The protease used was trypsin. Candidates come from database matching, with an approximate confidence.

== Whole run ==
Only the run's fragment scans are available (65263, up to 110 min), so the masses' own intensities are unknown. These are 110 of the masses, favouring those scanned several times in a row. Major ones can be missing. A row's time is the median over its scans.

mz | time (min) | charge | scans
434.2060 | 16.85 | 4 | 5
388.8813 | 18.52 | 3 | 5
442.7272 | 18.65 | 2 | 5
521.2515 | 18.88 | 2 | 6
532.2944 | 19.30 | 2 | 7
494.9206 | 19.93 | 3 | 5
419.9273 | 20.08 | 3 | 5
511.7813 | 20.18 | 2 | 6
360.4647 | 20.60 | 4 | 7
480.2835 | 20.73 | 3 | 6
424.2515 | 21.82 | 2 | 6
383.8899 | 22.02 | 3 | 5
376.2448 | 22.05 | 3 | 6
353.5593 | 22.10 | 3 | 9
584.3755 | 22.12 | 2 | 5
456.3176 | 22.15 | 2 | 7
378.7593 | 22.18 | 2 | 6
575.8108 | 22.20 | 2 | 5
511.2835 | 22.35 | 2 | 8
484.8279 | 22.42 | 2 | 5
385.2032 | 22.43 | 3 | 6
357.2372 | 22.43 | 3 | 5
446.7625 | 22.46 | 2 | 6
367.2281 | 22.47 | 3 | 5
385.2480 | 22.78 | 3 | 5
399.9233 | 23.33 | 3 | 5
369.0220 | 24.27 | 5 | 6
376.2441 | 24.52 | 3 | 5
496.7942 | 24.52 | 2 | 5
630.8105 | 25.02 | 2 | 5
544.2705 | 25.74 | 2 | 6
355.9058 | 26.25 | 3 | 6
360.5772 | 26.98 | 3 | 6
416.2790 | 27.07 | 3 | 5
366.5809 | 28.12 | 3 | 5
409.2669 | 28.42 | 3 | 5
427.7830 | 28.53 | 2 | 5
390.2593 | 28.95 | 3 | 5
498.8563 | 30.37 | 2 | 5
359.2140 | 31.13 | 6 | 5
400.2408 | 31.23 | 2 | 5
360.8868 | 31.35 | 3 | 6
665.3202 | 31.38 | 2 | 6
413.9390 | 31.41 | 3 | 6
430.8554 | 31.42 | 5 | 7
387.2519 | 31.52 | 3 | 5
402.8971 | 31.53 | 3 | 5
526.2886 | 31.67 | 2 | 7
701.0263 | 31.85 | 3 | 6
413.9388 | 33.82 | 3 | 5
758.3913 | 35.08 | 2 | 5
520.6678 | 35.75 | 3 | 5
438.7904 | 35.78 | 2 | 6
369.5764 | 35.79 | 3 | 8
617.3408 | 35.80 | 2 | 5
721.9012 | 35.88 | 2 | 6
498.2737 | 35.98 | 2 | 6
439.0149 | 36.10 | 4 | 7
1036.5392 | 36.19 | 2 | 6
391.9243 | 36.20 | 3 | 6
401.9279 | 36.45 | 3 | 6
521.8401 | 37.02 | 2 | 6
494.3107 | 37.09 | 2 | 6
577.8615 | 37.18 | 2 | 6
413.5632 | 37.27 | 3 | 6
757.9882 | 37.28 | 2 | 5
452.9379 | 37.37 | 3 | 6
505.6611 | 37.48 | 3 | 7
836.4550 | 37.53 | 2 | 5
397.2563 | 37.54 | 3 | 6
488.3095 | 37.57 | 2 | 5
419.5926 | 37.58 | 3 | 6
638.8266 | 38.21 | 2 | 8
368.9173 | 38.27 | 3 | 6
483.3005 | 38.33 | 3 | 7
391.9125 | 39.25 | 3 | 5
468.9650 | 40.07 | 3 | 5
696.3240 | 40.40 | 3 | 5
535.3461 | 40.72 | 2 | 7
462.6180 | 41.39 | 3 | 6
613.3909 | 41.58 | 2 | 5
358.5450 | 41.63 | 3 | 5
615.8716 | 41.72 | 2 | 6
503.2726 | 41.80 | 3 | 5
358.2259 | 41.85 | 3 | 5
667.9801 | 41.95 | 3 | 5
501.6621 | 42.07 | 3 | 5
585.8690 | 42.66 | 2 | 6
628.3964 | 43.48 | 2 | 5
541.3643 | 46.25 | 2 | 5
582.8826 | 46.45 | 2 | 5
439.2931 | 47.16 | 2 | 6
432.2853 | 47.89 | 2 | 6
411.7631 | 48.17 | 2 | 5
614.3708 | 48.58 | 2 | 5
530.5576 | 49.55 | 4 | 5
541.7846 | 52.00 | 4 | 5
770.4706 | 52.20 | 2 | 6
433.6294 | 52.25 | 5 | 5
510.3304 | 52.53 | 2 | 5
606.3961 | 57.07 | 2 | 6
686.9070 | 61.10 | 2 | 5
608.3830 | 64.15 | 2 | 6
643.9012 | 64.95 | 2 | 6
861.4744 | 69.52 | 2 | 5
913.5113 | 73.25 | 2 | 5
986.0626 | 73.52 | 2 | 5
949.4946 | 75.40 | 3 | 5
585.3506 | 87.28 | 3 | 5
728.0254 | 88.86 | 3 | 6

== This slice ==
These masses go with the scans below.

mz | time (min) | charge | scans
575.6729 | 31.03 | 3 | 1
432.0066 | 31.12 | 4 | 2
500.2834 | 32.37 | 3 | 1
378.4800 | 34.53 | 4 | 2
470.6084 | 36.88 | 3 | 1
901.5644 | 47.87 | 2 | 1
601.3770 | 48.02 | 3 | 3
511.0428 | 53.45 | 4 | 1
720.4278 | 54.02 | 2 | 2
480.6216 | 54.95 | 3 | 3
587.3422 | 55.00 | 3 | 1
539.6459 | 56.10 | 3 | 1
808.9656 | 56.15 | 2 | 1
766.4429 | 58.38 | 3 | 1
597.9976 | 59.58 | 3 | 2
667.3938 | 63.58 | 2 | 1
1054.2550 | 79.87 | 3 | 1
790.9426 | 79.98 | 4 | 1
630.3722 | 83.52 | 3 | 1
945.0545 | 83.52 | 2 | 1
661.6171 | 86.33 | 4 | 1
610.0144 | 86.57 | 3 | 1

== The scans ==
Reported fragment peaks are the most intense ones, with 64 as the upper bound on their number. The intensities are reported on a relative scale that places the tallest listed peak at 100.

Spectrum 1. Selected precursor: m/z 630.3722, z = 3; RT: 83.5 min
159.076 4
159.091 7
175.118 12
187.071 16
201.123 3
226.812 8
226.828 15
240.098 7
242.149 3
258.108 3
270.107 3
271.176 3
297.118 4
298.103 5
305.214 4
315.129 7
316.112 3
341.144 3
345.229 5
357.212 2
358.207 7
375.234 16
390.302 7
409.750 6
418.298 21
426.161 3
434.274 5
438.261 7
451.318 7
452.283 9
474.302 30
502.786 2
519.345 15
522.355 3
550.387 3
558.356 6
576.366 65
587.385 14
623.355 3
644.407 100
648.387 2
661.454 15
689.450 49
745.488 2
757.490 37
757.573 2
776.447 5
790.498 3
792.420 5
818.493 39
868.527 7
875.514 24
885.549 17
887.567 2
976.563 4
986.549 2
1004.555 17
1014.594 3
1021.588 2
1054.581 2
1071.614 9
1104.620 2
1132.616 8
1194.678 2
Peaks accounted for:
y1 +R 175.118
y3 +SL 375.234
y4 +V 474.302
y5 +I 587.385
y6 +G 644.407
y7 +L 757.490
y8 +Q 885.549
y9 +E 1014.594
y10 +G 1071.614
b1 +(+304.21)-L 418.298
b2 +T 519.345
b3 +G 576.366
b4 +L 689.450
b5 +E 818.493
b6 +G 875.514
b7 +E 1004.555
b8 +Q 1132.616
y2-NH3 271.176
y3-NH3 358.207
y8-NH3 868.527
y8-H2O^2+ 434.274
y10-NH3 1054.581
b3-H2O 558.356
b7-H2O 986.549
a1 390.302
a4 661.454
a5 790.498
a7 976.563
a8 1104.620
int(TG) 159.076
int(EG) 187.071
int(SL) 201.123
int(EQ-H2O) 240.098
int(QL) 242.149
int(EQ) 258.108
int(GEQ-H2O) 297.118
int(EGE-H2O) 298.103
int(GEQ) 315.129
int(EGE) 316.112
int(GIVS) 357.212
whole tag 305.214
Rank 1: (+304.21)-LTGLEGEQLGIVSLR - 99%

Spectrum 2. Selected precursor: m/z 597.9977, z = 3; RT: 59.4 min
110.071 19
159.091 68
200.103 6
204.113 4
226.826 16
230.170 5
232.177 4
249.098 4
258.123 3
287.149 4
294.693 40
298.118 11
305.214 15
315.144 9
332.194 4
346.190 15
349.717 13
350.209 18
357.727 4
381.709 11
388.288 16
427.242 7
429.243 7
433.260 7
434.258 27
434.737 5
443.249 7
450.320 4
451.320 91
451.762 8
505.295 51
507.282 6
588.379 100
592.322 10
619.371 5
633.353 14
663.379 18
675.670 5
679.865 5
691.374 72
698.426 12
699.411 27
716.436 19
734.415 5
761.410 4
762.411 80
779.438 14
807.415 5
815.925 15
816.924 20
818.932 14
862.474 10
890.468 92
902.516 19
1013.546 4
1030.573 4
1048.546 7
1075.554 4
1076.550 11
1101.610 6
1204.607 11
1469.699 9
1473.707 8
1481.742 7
Peaks accounted for:
y1 +K(+304.21) 451.320
y2 +H 588.379
y2^2+ 294.693
y3 +Q 716.436
y4 +W 902.516
y4^2+ 451.762
y5 +Q 1030.573
y6 +A 1101.610
y8^2+ +AW 679.865
b1 +(+304.21)-E 434.258
b2 +A 505.295
b3 +W 691.374
b4 +A 762.411
b5 +Q 890.468
b6 +W 1076.550
b7 +Q 1204.607
y3-H2O 698.426
y3-NH3 699.411
y3-NH3^2+ 350.209
y4-NH3^2+ 443.249
y5-NH3 1013.546
y5-NH3^2+ 507.282
a3 663.379
a4 734.415
a5 862.474
precursor-NH3^3+ 592.322
int(AQ) 200.103
int(AW) 258.123
int(QW-CO) 287.149
int(QW) 315.144
imm H 110.071
imm W 159.091
whole tag 305.214
Rank 1: (+304.21)-EAWAQWQHK(+304.21) - 99%

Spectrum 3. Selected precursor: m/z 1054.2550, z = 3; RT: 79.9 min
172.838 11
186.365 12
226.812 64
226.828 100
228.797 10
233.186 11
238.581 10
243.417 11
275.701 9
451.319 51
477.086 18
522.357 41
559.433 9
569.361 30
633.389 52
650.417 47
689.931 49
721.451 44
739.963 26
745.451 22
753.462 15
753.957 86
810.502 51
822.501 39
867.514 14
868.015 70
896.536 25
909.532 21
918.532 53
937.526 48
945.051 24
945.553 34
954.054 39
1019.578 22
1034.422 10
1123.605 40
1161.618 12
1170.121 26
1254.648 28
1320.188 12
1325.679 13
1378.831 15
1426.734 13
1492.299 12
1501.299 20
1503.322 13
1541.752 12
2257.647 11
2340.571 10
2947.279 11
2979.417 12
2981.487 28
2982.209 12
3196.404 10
Peaks accounted for:
y1 +K(+304.21) 451.319
y2 +A 522.357
y3 +Q 650.417
y4 +A 721.451
y5 +T 822.501
y6 +D 937.526
y7 +W 1123.605
y8 +M 1254.648
y9 +A 1325.679
y10 +T 1426.734
y11 +D 1541.752
b5^2+ 569.361
b6^2+ +Q 633.389
b7^2+ +L 689.931
b8^2+ +Q 753.957
b9^2+ +L 810.502
b10^2+ +D 868.015
b11^2+ +T 918.532
b12^2+ +A 954.054
b13^2+ +M 1019.578
b15^2+ +WD 1170.121
b18^2+ +TAQ 1320.188
b8-NH3^2+ 745.451
b11-H2O^2+ 909.532
b12-H2O^2+ 945.051
b12-NH3^2+ 945.553
b15-NH3^2+ 1161.618
Rank 1: (+304.21)-GIK(+304.21)TEQLQLDTAMWDTAQAK(+304.21) - 99%

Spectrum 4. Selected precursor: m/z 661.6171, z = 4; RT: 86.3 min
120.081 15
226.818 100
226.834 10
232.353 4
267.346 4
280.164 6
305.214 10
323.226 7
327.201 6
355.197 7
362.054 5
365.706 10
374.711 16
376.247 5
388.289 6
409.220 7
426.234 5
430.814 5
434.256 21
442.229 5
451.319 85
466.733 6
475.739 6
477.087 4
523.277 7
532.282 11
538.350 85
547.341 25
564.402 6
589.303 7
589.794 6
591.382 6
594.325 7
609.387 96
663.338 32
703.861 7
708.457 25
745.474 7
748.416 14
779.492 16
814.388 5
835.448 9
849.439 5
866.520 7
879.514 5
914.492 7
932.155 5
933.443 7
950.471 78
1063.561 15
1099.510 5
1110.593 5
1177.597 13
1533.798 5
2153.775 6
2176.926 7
Peaks accounted for:
y1 +K(+304.21) 451.319
y2 +S 538.350
y3 +A 609.387
y4 +V 708.457
y5 +A 779.492
y6 +S 866.520
b1 +(+304.21)-E 434.256
b2 +L 547.341
b4 +NS 748.416
b5 +S 835.448
b6 +D 950.471
b7 +L 1063.561
b8 +N 1177.597
y3-H2O 591.382
b6-NH3 933.443
int(SGPL) 355.197
imm F 120.081
whole tag 305.214
Rank 1: (+304.21)-ELNSSDLNFVSGPLSAVASK(+304.21) - 99%

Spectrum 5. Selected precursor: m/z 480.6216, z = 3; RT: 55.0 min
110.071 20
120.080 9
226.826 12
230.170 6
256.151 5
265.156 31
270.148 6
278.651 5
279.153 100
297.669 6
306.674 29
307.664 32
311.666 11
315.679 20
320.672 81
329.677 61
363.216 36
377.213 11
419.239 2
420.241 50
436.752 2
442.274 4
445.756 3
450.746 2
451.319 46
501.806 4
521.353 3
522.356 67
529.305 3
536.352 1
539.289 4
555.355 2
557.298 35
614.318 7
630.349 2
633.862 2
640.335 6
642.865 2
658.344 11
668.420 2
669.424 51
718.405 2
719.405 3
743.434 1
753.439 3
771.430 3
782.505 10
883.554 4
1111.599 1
Peaks accounted for:
y1 +K(+304.21) 451.319
y2 +A 522.356
y3 +F 669.424
y4 +L 782.505
y5 +T 883.554
b1 +(+304.21)-D 420.241
b2 +H 557.298
b2^2+ 279.153
b3 +T 658.344
b3^2+ 329.677
b4 +L 771.430
y6-H2O^2+ 501.806
b2-H2O 539.289
b2-H2O^2+ 270.148
b3-H2O 640.335
b3-H2O^2+ 320.672
b4-H2O^2+ 377.213
b5-H2O^2+ 450.746
a2 529.305
a3 630.349
a4 743.434
imm H 110.071
imm F 120.080
Rank 1: (+304.21)-DHTLFAK(+304.21) - 99%

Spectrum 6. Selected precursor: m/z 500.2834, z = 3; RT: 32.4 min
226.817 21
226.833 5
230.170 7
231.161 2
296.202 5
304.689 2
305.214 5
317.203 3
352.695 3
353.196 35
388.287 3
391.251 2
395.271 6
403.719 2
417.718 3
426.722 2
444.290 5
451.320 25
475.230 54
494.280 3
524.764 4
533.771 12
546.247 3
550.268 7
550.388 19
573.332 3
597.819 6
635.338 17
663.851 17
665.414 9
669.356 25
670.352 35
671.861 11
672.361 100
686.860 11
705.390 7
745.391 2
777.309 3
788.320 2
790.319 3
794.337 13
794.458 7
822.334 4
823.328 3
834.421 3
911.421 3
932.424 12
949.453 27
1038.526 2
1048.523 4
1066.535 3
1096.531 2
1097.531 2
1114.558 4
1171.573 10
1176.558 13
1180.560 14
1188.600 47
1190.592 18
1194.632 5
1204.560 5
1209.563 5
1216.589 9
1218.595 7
Peaks accounted for:
y1 +K(+304.21) 451.320
y2 +V 550.388
y3 +D 665.414
y4 +E 794.458
y6 +ED 1038.526
b1^2+ +(+304.21)-R 231.161
b3 +ED 705.390
b3^2+ 353.196
b4 +E 834.421
b4^2+ 417.718
b5 +D 949.453
b5^2+ 475.230
b6 +V 1048.523
b6^2+ 524.764
b2-NH3 573.332
b5-NH3 932.424
precursor-H2O^3+ 494.280
whole tag 305.214
Rank 1: (+304.21)-REDEDVK(+304.21) - 99%

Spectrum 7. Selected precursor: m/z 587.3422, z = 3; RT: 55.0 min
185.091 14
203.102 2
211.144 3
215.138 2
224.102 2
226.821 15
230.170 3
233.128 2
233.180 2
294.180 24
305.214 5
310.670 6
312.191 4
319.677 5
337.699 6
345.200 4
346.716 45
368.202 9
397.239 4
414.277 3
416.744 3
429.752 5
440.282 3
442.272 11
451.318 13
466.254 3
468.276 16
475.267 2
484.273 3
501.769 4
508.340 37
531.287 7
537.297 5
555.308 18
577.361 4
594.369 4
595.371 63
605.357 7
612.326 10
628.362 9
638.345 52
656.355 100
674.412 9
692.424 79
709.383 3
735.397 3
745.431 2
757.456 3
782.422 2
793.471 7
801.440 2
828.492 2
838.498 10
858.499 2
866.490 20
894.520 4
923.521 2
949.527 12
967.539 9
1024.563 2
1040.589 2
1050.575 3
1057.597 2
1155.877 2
Peaks accounted for:
y1 +K(+304.21) 451.318
y2 +G 508.340
y3 +S 595.371
y4 +P 692.424
y4^2+ 346.716
y5 +T 793.471
y5^2+ 397.239
y6 +T 894.520
b1 +(+304.21)-Y 468.276
b2 +S 555.308
b3 +T 656.355
b5 +PI 866.490
b6 +T 967.539
y3-H2O 577.361
y4-H2O 674.412
b2-H2O 537.297
b3-H2O 638.345
b4-H2O 735.397
b6-H2O 949.527
b7-H2O 1050.575
a1 440.282
a3 628.362
a5 838.498
int(PS) 185.091
int(TT) 203.102
int(PI) 211.144
int(IT) 215.138
int(TPI-H2O) 294.180
int(TPI) 312.191
whole tag 305.214
Rank 1: (+304.21)-YSTPITTPSGK(+304.21) - 99%
Apparently also in the isolation window: (+304.21)-HPYTQALLSATPR (3+, m/z 587.00): y5 531.287, y7 757.456, y8 828.492, y10 1057.597

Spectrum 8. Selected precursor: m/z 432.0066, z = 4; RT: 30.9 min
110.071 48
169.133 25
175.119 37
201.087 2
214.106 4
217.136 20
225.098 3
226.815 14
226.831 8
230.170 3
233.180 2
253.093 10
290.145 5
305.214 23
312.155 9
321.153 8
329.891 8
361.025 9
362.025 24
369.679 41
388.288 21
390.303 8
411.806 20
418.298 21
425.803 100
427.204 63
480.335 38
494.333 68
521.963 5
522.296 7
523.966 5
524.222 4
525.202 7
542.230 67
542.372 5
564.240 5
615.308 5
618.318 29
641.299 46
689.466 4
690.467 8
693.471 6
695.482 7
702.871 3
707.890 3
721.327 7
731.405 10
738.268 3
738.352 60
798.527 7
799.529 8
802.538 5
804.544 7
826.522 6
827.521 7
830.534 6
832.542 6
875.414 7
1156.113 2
Peaks accounted for:
y1 +R 175.119
y2 +D 290.145
y3 +H 427.204
y3^2+ 214.106
y4 +D 542.230
y5 +V 641.299
y5^2+ 321.153
y6 +P 738.352
y6^2+ 369.679
y7 +H 875.414
b1 +(+304.21)-L 418.298
b2^2+ +K(+304.21) 425.803
b3^2+ +H 494.333
b3^3+ 329.891
y4-H2O 524.222
y4-NH3 525.202
y6-NH3 721.327
a1 390.303
int(DH-CO) 225.098
int(DH) 253.093
int(PVD) 312.155
int(PVDHD) 564.240
imm H 110.071
whole tag 305.214
Rank 1: (+304.21)-LK(+304.21)HPVDHDR - 99%

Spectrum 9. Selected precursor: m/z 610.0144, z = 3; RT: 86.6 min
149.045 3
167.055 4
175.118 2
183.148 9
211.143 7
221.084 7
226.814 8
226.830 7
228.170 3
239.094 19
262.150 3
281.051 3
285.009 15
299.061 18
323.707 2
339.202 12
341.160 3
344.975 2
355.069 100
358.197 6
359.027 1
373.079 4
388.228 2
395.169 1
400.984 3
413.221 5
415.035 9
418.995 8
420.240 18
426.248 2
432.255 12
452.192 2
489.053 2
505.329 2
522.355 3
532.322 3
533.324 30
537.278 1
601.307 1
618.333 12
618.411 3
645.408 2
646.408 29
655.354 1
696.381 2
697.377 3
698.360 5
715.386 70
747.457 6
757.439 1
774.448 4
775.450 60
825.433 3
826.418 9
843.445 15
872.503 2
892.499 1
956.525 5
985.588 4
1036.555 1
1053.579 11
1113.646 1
Peaks accounted for:
y1 +R 175.118
y2 +S 262.150
y4 +GI 432.255
y5 +W 618.333
y6 +P 715.386
y6^2+ 358.197
y7 +Q 843.445
y8 +L 956.525
y9 +P 1053.579
b1 +(+304.21)-D 420.240
b2 +L 533.324
b3 +L 646.408
b4 +E 775.450
b5 +P 872.503
b6 +L 985.588
b7 +Q 1113.646
y5-NH3 601.307
y6-H2O 697.377
y6-NH3 698.360
y7-H2O 825.433
y7-NH3 826.418
y7-H2O^2+ 413.221
y9-NH3 1036.555
y12-NH3^2+ 696.381
b4-H2O 757.439
a2 505.329
a3 618.411
a4 747.457
int(PL-CO) 183.148
int(PL) 211.143
int(PLQ) 339.202
int(PWG) 341.160
Rank 1: (+304.21)-DLLEPLQPWGISR - 99%

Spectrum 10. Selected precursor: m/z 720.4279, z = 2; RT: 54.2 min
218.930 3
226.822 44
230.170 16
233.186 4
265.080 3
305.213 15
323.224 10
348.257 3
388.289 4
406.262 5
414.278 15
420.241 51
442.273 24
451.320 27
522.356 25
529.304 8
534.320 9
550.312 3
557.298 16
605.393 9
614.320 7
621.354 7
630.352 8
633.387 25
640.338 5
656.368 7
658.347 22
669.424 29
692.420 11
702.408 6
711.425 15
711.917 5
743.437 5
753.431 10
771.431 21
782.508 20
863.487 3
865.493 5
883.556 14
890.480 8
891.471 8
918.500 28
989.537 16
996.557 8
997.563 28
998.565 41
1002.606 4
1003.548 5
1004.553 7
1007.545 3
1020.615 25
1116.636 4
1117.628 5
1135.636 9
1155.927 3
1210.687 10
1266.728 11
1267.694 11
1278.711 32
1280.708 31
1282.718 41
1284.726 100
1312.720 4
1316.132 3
The same neutral mass as scan 5, at another charge. Shared peaks include that scan's b2, b3, b4, y1, y2, y3, y4 and y5.
Peaks accounted for:
y1 +K(+304.21) 451.320
y2 +A 522.356
y3 +F 669.424
y4 +L 782.508
y5 +T 883.556
y6 +H 1020.615
b1 +(+304.21)-D 420.241
b2 +H 557.298
b3 +T 658.347
b4 +L 771.431
b5 +F 918.500
b6 +A 989.537
y6-H2O 1002.606
b3-H2O 640.338
a2 529.304
a3 630.352
a4 743.437
precursor-H2O^2+ 711.425
precursor-NH3^2+ 711.917
whole tag 305.213
Rank 1: (+304.21)-DHTLFAK(+304.21) - 99%

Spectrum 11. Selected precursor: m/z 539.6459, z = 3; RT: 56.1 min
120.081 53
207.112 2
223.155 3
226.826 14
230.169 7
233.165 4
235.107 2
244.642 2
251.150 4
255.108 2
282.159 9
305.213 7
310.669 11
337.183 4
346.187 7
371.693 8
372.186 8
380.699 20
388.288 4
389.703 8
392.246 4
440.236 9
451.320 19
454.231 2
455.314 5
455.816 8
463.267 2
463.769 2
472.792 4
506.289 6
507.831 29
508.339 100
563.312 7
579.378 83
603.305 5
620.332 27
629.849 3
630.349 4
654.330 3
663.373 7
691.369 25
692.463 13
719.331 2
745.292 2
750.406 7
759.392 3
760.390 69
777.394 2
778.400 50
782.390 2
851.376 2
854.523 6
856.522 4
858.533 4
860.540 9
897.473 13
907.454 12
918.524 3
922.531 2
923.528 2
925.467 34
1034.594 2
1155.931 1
Peaks accounted for:
y1 +K(+304.21) 451.320
y2 +G 508.339
y3 +A 579.378
y4 +I 692.463
b1 +(+304.21)-S 392.246
b2 +N 506.289
b3 +G 563.312
b4 +G 620.332
b5 +A 691.369
b6 +S 778.400
b7 +F 925.467
b4-NH3 603.305
b6-H2O 760.390
b7-H2O 907.454
a5 663.373
a6 750.406
a7 897.473
int(SF-CO) 207.112
int(SF) 235.107
imm F 120.081
whole tag 305.213
Rank 1: (+304.21)-SNGGASFIAGK(+304.21) - 99%

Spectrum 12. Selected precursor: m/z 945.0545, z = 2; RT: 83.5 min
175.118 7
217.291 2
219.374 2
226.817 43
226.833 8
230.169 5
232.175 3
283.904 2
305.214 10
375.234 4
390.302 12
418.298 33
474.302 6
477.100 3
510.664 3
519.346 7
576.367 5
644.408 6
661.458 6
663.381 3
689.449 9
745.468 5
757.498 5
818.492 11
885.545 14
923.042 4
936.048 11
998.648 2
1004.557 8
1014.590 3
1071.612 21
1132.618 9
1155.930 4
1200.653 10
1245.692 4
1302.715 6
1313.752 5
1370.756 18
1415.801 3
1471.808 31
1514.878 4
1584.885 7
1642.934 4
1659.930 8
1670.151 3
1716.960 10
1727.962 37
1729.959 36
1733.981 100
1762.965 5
Same neutral mass as scan 1, at another charge and at about the same time. The peaks in common include scan 1's y1, y3, y4, y6, y7, y8, y9 and y10.
Peaks accounted for:
y1 +R 175.118
y3 +SL 375.234
y4 +V 474.302
y6 +GI 644.408
y7 +L 757.498
y8 +Q 885.545
y9 +E 1014.590
y10 +G 1071.612
y11 +E 1200.653
y13 +GL 1370.756
y14 +T 1471.808
b1 +(+304.21)-L 418.298
b2 +T 519.346
b3 +G 576.367
b4 +L 689.449
b5 +E 818.492
b7 +GE 1004.557
b8 +Q 1132.618
b9 +L 1245.692
b10 +G 1302.715
b11 +I 1415.801
b12 +V 1514.878
b13-NH3 1584.885
a1 390.302
a4 661.458
precursor-H2O^2+ 936.048
whole tag 305.214
Rank 1: (+304.21)-LTGLEGEQLGIVSLR - 99%

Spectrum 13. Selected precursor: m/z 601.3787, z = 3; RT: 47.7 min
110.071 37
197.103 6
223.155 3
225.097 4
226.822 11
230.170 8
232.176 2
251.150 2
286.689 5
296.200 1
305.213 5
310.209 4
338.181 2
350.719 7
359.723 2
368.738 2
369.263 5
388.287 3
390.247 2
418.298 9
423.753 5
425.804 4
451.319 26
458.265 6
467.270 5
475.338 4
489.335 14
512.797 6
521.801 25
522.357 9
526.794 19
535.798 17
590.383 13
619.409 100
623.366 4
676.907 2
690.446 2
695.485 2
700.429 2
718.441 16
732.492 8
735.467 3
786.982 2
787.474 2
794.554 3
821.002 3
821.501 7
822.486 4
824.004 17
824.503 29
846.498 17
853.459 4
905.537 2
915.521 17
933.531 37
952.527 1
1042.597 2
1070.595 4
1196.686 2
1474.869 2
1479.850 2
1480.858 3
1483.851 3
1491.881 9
Peaks accounted for:
y1 +K(+304.21) 451.319
y3 +GD 623.366
y5 +TE 853.459
y6 +V 952.527
b1^2+ +(+304.21)-K(+304.21) 369.263
b2^2+ +I 425.804
b3^2+ +V 475.338
b5^2+ +TE 590.383
whole tag 305.213
Rank 1: (+304.21)-K(+304.21)IVTEGDK(+304.21) - 90%
Apparently also in the isolation window: (+304.21)-LATQQSHIPAK(+304.21) (3+, m/z 601.36): b2 489.335, y2 522.357, y3 619.409, b4 718.441, y4 732.492, b5 846.498, b6 933.531, b7 1070.595

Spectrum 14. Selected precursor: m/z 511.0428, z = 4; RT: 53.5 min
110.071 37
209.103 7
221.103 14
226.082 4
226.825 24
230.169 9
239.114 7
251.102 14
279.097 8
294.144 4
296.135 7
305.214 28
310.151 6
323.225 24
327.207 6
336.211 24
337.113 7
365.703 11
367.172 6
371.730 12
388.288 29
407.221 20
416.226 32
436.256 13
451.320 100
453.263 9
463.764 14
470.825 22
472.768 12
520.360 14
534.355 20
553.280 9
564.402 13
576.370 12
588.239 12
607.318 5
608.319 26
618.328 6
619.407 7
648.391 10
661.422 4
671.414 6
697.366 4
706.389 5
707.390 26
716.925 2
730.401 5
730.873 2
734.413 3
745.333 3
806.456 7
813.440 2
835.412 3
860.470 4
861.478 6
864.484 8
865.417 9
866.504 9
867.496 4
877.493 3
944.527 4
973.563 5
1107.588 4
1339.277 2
Peaks accounted for:
y1 +K(+304.21) 451.320
y2 +L 564.402
b3 +TGH 296.135
b4 +A 367.172
b7 +LLH 730.401
b7^2+ 365.703
b8^2+ +T 416.226
b9 +L 944.527
b9^2+ 472.768
b10 +Y 1107.588
b11^2+ +Q 618.328
y3-NH3 661.422
b8-H2O 813.440
b8-H2O^2+ 407.221
b9-H2O^2+ 463.764
b13-NH3^2+ 730.873
imm H 110.071
whole tag 305.214
Rank 1: TGHALLHTLYQQNLK(+304.21) - 98%

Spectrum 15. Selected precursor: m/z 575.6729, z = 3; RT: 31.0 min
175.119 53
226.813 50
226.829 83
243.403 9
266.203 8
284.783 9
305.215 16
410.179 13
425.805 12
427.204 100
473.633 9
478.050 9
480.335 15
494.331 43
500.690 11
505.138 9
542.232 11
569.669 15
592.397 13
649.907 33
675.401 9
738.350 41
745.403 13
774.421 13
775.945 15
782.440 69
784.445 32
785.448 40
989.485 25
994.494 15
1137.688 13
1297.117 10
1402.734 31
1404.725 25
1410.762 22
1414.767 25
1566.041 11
Same neutral mass as scan 8, at another charge and at about the same time. The peaks in common include that scan's b2^2+, b3^2+, y1, y3, y4 and y6.
Peaks accounted for:
y1 +R 175.119
y3 +HD 427.204
y4 +D 542.232
y6 +PV 738.350
b2^2+ +(+304.21)-LK(+304.21) 425.805
b3^2+ +H 494.331
b5^2+ +PV 592.397
b6^2+ +D 649.907
b8^2+ +HD 775.945
y3-NH3 410.179
precursor-H2O^3+ 569.669
whole tag 305.215
Rank 1: (+304.21)-LK(+304.21)HPVDHDR - 99%

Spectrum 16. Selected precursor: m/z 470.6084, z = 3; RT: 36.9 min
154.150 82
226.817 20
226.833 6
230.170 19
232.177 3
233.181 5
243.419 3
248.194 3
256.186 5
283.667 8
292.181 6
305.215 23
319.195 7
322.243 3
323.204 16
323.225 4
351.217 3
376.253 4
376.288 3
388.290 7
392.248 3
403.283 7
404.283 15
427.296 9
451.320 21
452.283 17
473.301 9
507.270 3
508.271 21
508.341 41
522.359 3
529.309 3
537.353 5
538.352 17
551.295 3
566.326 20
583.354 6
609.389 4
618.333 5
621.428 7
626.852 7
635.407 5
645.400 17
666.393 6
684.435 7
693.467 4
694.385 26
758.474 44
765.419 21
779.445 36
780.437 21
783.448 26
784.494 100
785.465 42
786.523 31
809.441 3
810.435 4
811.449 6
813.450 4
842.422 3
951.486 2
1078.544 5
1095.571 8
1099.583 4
Peaks accounted for:
y1 +K(+304.21) 451.320
y2 +G 508.341
y3 +H 645.400
y3^2+ 323.204
b1 +(+304.21)-F 452.283
b2 +N 566.326
b3 +Q 694.385
b4 +A 765.419
a3 666.393
whole tag 305.215
Rank 1: (+304.21)-FNQAHGK(+304.21) - 99%

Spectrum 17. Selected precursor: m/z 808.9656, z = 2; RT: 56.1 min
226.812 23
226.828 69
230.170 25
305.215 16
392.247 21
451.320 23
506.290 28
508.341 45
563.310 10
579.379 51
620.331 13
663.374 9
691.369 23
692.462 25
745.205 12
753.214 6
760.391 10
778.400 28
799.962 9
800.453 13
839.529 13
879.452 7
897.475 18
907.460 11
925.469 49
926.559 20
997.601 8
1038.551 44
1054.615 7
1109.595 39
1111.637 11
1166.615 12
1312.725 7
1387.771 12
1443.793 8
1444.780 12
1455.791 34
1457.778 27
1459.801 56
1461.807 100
The same neutral mass as scan 11, at another charge and at about the same time. Shared peaks include that scan's b4, b5, b6, b7, y1, y2, y3 and y4.
Peaks accounted for:
y1 +K(+304.21) 451.320
y2 +G 508.341
y3 +A 579.379
y4 +I 692.462
y5 +F 839.529
y6 +S 926.559
y7 +A 997.601
y8 +G 1054.615
y9 +G 1111.637
b1 +(+304.21)-S 392.247
b2 +N 506.290
b3 +G 563.310
b4 +G 620.331
b5 +A 691.369
b6 +S 778.400
b7 +F 925.469
b8 +I 1038.551
b9 +A 1109.595
b10 +G 1166.615
b6-H2O 760.391
b7-H2O 907.460
a5 663.374
a7 897.475
precursor-H2O^2+ 799.962
precursor-NH3^2+ 800.453
whole tag 305.215
Rank 1: (+304.21)-SNGGASFIAGK(+304.21) - 99%

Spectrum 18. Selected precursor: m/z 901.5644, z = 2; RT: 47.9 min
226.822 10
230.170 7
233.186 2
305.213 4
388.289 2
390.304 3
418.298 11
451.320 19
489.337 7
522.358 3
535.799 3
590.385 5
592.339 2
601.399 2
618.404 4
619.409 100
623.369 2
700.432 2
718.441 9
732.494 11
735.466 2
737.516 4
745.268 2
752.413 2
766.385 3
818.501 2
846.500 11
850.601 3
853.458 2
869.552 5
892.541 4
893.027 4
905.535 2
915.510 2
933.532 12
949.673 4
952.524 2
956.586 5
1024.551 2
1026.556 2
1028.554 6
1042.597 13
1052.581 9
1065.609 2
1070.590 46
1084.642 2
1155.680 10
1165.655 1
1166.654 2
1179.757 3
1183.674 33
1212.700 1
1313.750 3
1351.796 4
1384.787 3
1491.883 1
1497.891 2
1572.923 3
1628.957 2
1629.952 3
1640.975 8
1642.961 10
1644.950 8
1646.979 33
Same neutral mass as scan 13, at another charge and at about the same time. Recurring here: that scan's b5^2+, y1, y3, y5 and y6.
Peaks accounted for:
y1 +K(+304.21) 451.320
y3 +GD 623.369
y4 +E 752.413
y5 +T 853.458
y6 +V 952.524
y7 +I 1065.609
b1 +(+304.21)-K(+304.21) 737.516
b2 +I 850.601
b3 +V 949.673
b5 +TE 1179.757
b5^2+ 590.385
b7 +GD 1351.796
whole tag 305.213
Rank 1: (+304.21)-K(+304.21)IVTEGDK(+304.21) - 90%
Apparently also in the isolation window: (+304.21)-LATQQSHIPAK(+304.21) (2+, m/z 901.54): b2 489.337, y2 522.358, y3 619.409, b4 718.441, y4 732.494, b5 846.500, y5 869.552, b6 933.532, y6 956.586, b7 1070.590, y7 1084.642, b8 1183.674, y8 1212.700, y9 1313.750, y10 1384.787

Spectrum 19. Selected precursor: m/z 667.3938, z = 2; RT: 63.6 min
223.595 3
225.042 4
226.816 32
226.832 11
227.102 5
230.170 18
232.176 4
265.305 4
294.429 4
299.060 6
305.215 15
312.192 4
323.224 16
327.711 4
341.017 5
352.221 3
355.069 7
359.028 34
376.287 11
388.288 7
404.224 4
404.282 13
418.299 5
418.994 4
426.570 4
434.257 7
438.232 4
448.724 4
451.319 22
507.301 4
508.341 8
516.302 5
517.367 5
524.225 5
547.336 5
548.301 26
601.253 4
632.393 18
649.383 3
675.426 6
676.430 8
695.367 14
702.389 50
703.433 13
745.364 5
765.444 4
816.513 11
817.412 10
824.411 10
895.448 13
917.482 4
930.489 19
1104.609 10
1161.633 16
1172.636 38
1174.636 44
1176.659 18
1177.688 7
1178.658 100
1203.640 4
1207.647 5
Peaks accounted for:
y4 404.224
y7 +AIN 702.389
y8 +D 817.412
b1 +(+304.21)-V 404.282
b2 +L 517.367
b3 +D 632.393
b4 +A 703.433
b5 +I 816.513
a1 376.287
whole tag 305.215
Rank 1: (+304.21)-VLDAINTAGR - 99%

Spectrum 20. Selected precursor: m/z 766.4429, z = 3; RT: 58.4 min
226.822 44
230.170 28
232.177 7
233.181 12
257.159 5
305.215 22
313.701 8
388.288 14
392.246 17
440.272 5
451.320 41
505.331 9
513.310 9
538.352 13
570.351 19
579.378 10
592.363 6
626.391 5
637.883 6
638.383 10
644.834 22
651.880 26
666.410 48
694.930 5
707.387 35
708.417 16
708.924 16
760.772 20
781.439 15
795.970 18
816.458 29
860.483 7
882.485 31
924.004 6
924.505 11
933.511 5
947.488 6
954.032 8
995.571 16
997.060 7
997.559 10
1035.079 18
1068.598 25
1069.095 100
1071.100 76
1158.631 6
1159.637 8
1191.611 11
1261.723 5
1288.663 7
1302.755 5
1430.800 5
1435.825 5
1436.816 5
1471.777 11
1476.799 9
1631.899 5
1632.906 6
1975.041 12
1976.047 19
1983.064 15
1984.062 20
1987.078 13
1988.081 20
Peaks accounted for:
y1 +K(+304.21) 451.320
y2 +Q 579.378
y3 +S 666.410
y4 +D 781.439
y5 +T 882.485
y6 +L 995.571
y7 +Y 1158.631
y8^2+ +K(+304.21) 795.970
b1 +(+304.21)-S 392.246
b2 +L 505.331
b3 +S 592.363
b4 +D 707.387
b5^2+ +K(+304.21) 570.351
b6 +Y 1302.755
b6^2+ 651.880
b7^2+ +L 708.417
b9 +TD 1631.899
b9^2+ 816.458
b11^2+ +SQ 924.004
precursor-NH3^3+ 760.772
whole tag 305.215
b7^2+ isotope 708.924
b11^2+ isotope 924.505
y7 isotope 1159.637
b9 isotope 1632.906
Rank 1: (+304.21)-SLSDK(+304.21)YLTDSQK(+304.21) - 99%
Apparently also in the isolation window: (+304.21)-AHIVATNPPFGSAAGTNITR (3+, m/z 767.09): b2 513.310, b3 626.391, y10 947.488, y12 1191.611, y13 1288.663

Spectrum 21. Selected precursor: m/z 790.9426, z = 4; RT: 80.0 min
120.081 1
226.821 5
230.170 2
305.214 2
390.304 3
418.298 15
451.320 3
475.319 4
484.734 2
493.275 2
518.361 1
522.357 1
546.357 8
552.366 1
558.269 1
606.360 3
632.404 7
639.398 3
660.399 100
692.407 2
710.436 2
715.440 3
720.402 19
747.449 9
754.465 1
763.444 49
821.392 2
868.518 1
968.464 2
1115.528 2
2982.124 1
Peaks accounted for:
y1 +K(+304.21) 451.320
y2 +A 522.357
b2 +(+304.21)-GI 475.319
y3-H2O 632.404
whole tag 305.214
Rank 1: (+304.21)-GIK(+304.21)TEQLQLDTAMWDTAQAK(+304.21) - 60%; anything else - 40%
Apparently also in the isolation window: (+304.21)-SEEGNFFYGVEVASTK(+304.21) (3+, m/z 791.41): y2 552.366, y3 639.398, y4 710.436, b5 821.392, b6 968.464, b7 1115.528

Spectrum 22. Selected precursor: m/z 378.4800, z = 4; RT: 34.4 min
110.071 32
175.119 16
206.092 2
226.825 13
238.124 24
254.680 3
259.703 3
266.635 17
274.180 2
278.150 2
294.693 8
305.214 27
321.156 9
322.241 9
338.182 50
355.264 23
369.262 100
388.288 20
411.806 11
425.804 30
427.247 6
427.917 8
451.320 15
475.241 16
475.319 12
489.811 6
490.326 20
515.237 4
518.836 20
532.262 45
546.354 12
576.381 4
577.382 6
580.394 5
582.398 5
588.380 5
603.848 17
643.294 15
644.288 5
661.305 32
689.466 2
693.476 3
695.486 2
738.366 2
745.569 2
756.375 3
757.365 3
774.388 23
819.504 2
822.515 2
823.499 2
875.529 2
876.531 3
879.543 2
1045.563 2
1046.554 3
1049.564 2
Peaks accounted for:
y1 +R 175.119
y2 +Y 338.182
y3 +H 475.241
y3^2+ 238.124
y4 +G 532.262
y4^2+ 266.635
y5 +E 661.305
y6 +L 774.388
b1^2+ +(+304.21)-K(+304.21) 369.262
b2^2+ +L 425.804
b3^2+ +E 490.326
b4^2+ +G 518.836
y2-NH3 321.156
y4-NH3 515.237
y5-H2O 643.294
y6-H2O 756.375
y6-NH3 757.365
imm H 110.071
whole tag 305.214
Rank 1: (+304.21)-K(+304.21)LEGHYR - 99%

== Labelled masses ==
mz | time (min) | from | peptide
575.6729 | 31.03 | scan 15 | (+304.21)-LK(+304.21)HPVDHDR
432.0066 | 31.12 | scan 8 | (+304.21)-LK(+304.21)HPVDHDR
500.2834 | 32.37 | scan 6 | (+304.21)-REDEDVK(+304.21)
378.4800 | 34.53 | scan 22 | (+304.21)-K(+304.21)LEGHYR
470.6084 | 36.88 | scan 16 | (+304.21)-FNQAHGK(+304.21)
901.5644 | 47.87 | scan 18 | (+304.21)-K(+304.21)IVTEGDK(+304.21)
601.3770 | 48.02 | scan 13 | (+304.21)-K(+304.21)IVTEGDK(+304.21)
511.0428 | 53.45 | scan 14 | TGHALLHTLYQQNLK(+304.21)
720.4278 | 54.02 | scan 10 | (+304.21)-DHTLFAK(+304.21)
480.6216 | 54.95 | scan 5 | (+304.21)-DHTLFAK(+304.21)
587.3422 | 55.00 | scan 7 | (+304.21)-YSTPITTPSGK(+304.21)
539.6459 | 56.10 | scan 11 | (+304.21)-SNGGASFIAGK(+304.21)
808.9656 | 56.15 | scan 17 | (+304.21)-SNGGASFIAGK(+304.21)
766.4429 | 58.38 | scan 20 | (+304.21)-SLSDK(+304.21)YLTDSQK(+304.21)
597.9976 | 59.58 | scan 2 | (+304.21)-EAWAQWQHK(+304.21)
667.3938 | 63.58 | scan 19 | (+304.21)-VLDAINTAGR
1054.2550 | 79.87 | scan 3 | (+304.21)-GIK(+304.21)TEQLQLDTAMWDTAQAK(+304.21)
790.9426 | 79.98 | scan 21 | (+304.21)-GIK(+304.21)TEQLQLDTAMWDTAQAK(+304.21) (uncertain)
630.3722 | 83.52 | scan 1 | (+304.21)-LTGLEGEQLGIVSLR
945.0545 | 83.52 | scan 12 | (+304.21)-LTGLEGEQLGIVSLR
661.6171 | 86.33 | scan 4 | (+304.21)-ELNSSDLNFVSGPLSAVASK(+304.21)
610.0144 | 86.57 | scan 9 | (+304.21)-DLLEPLQPWGISR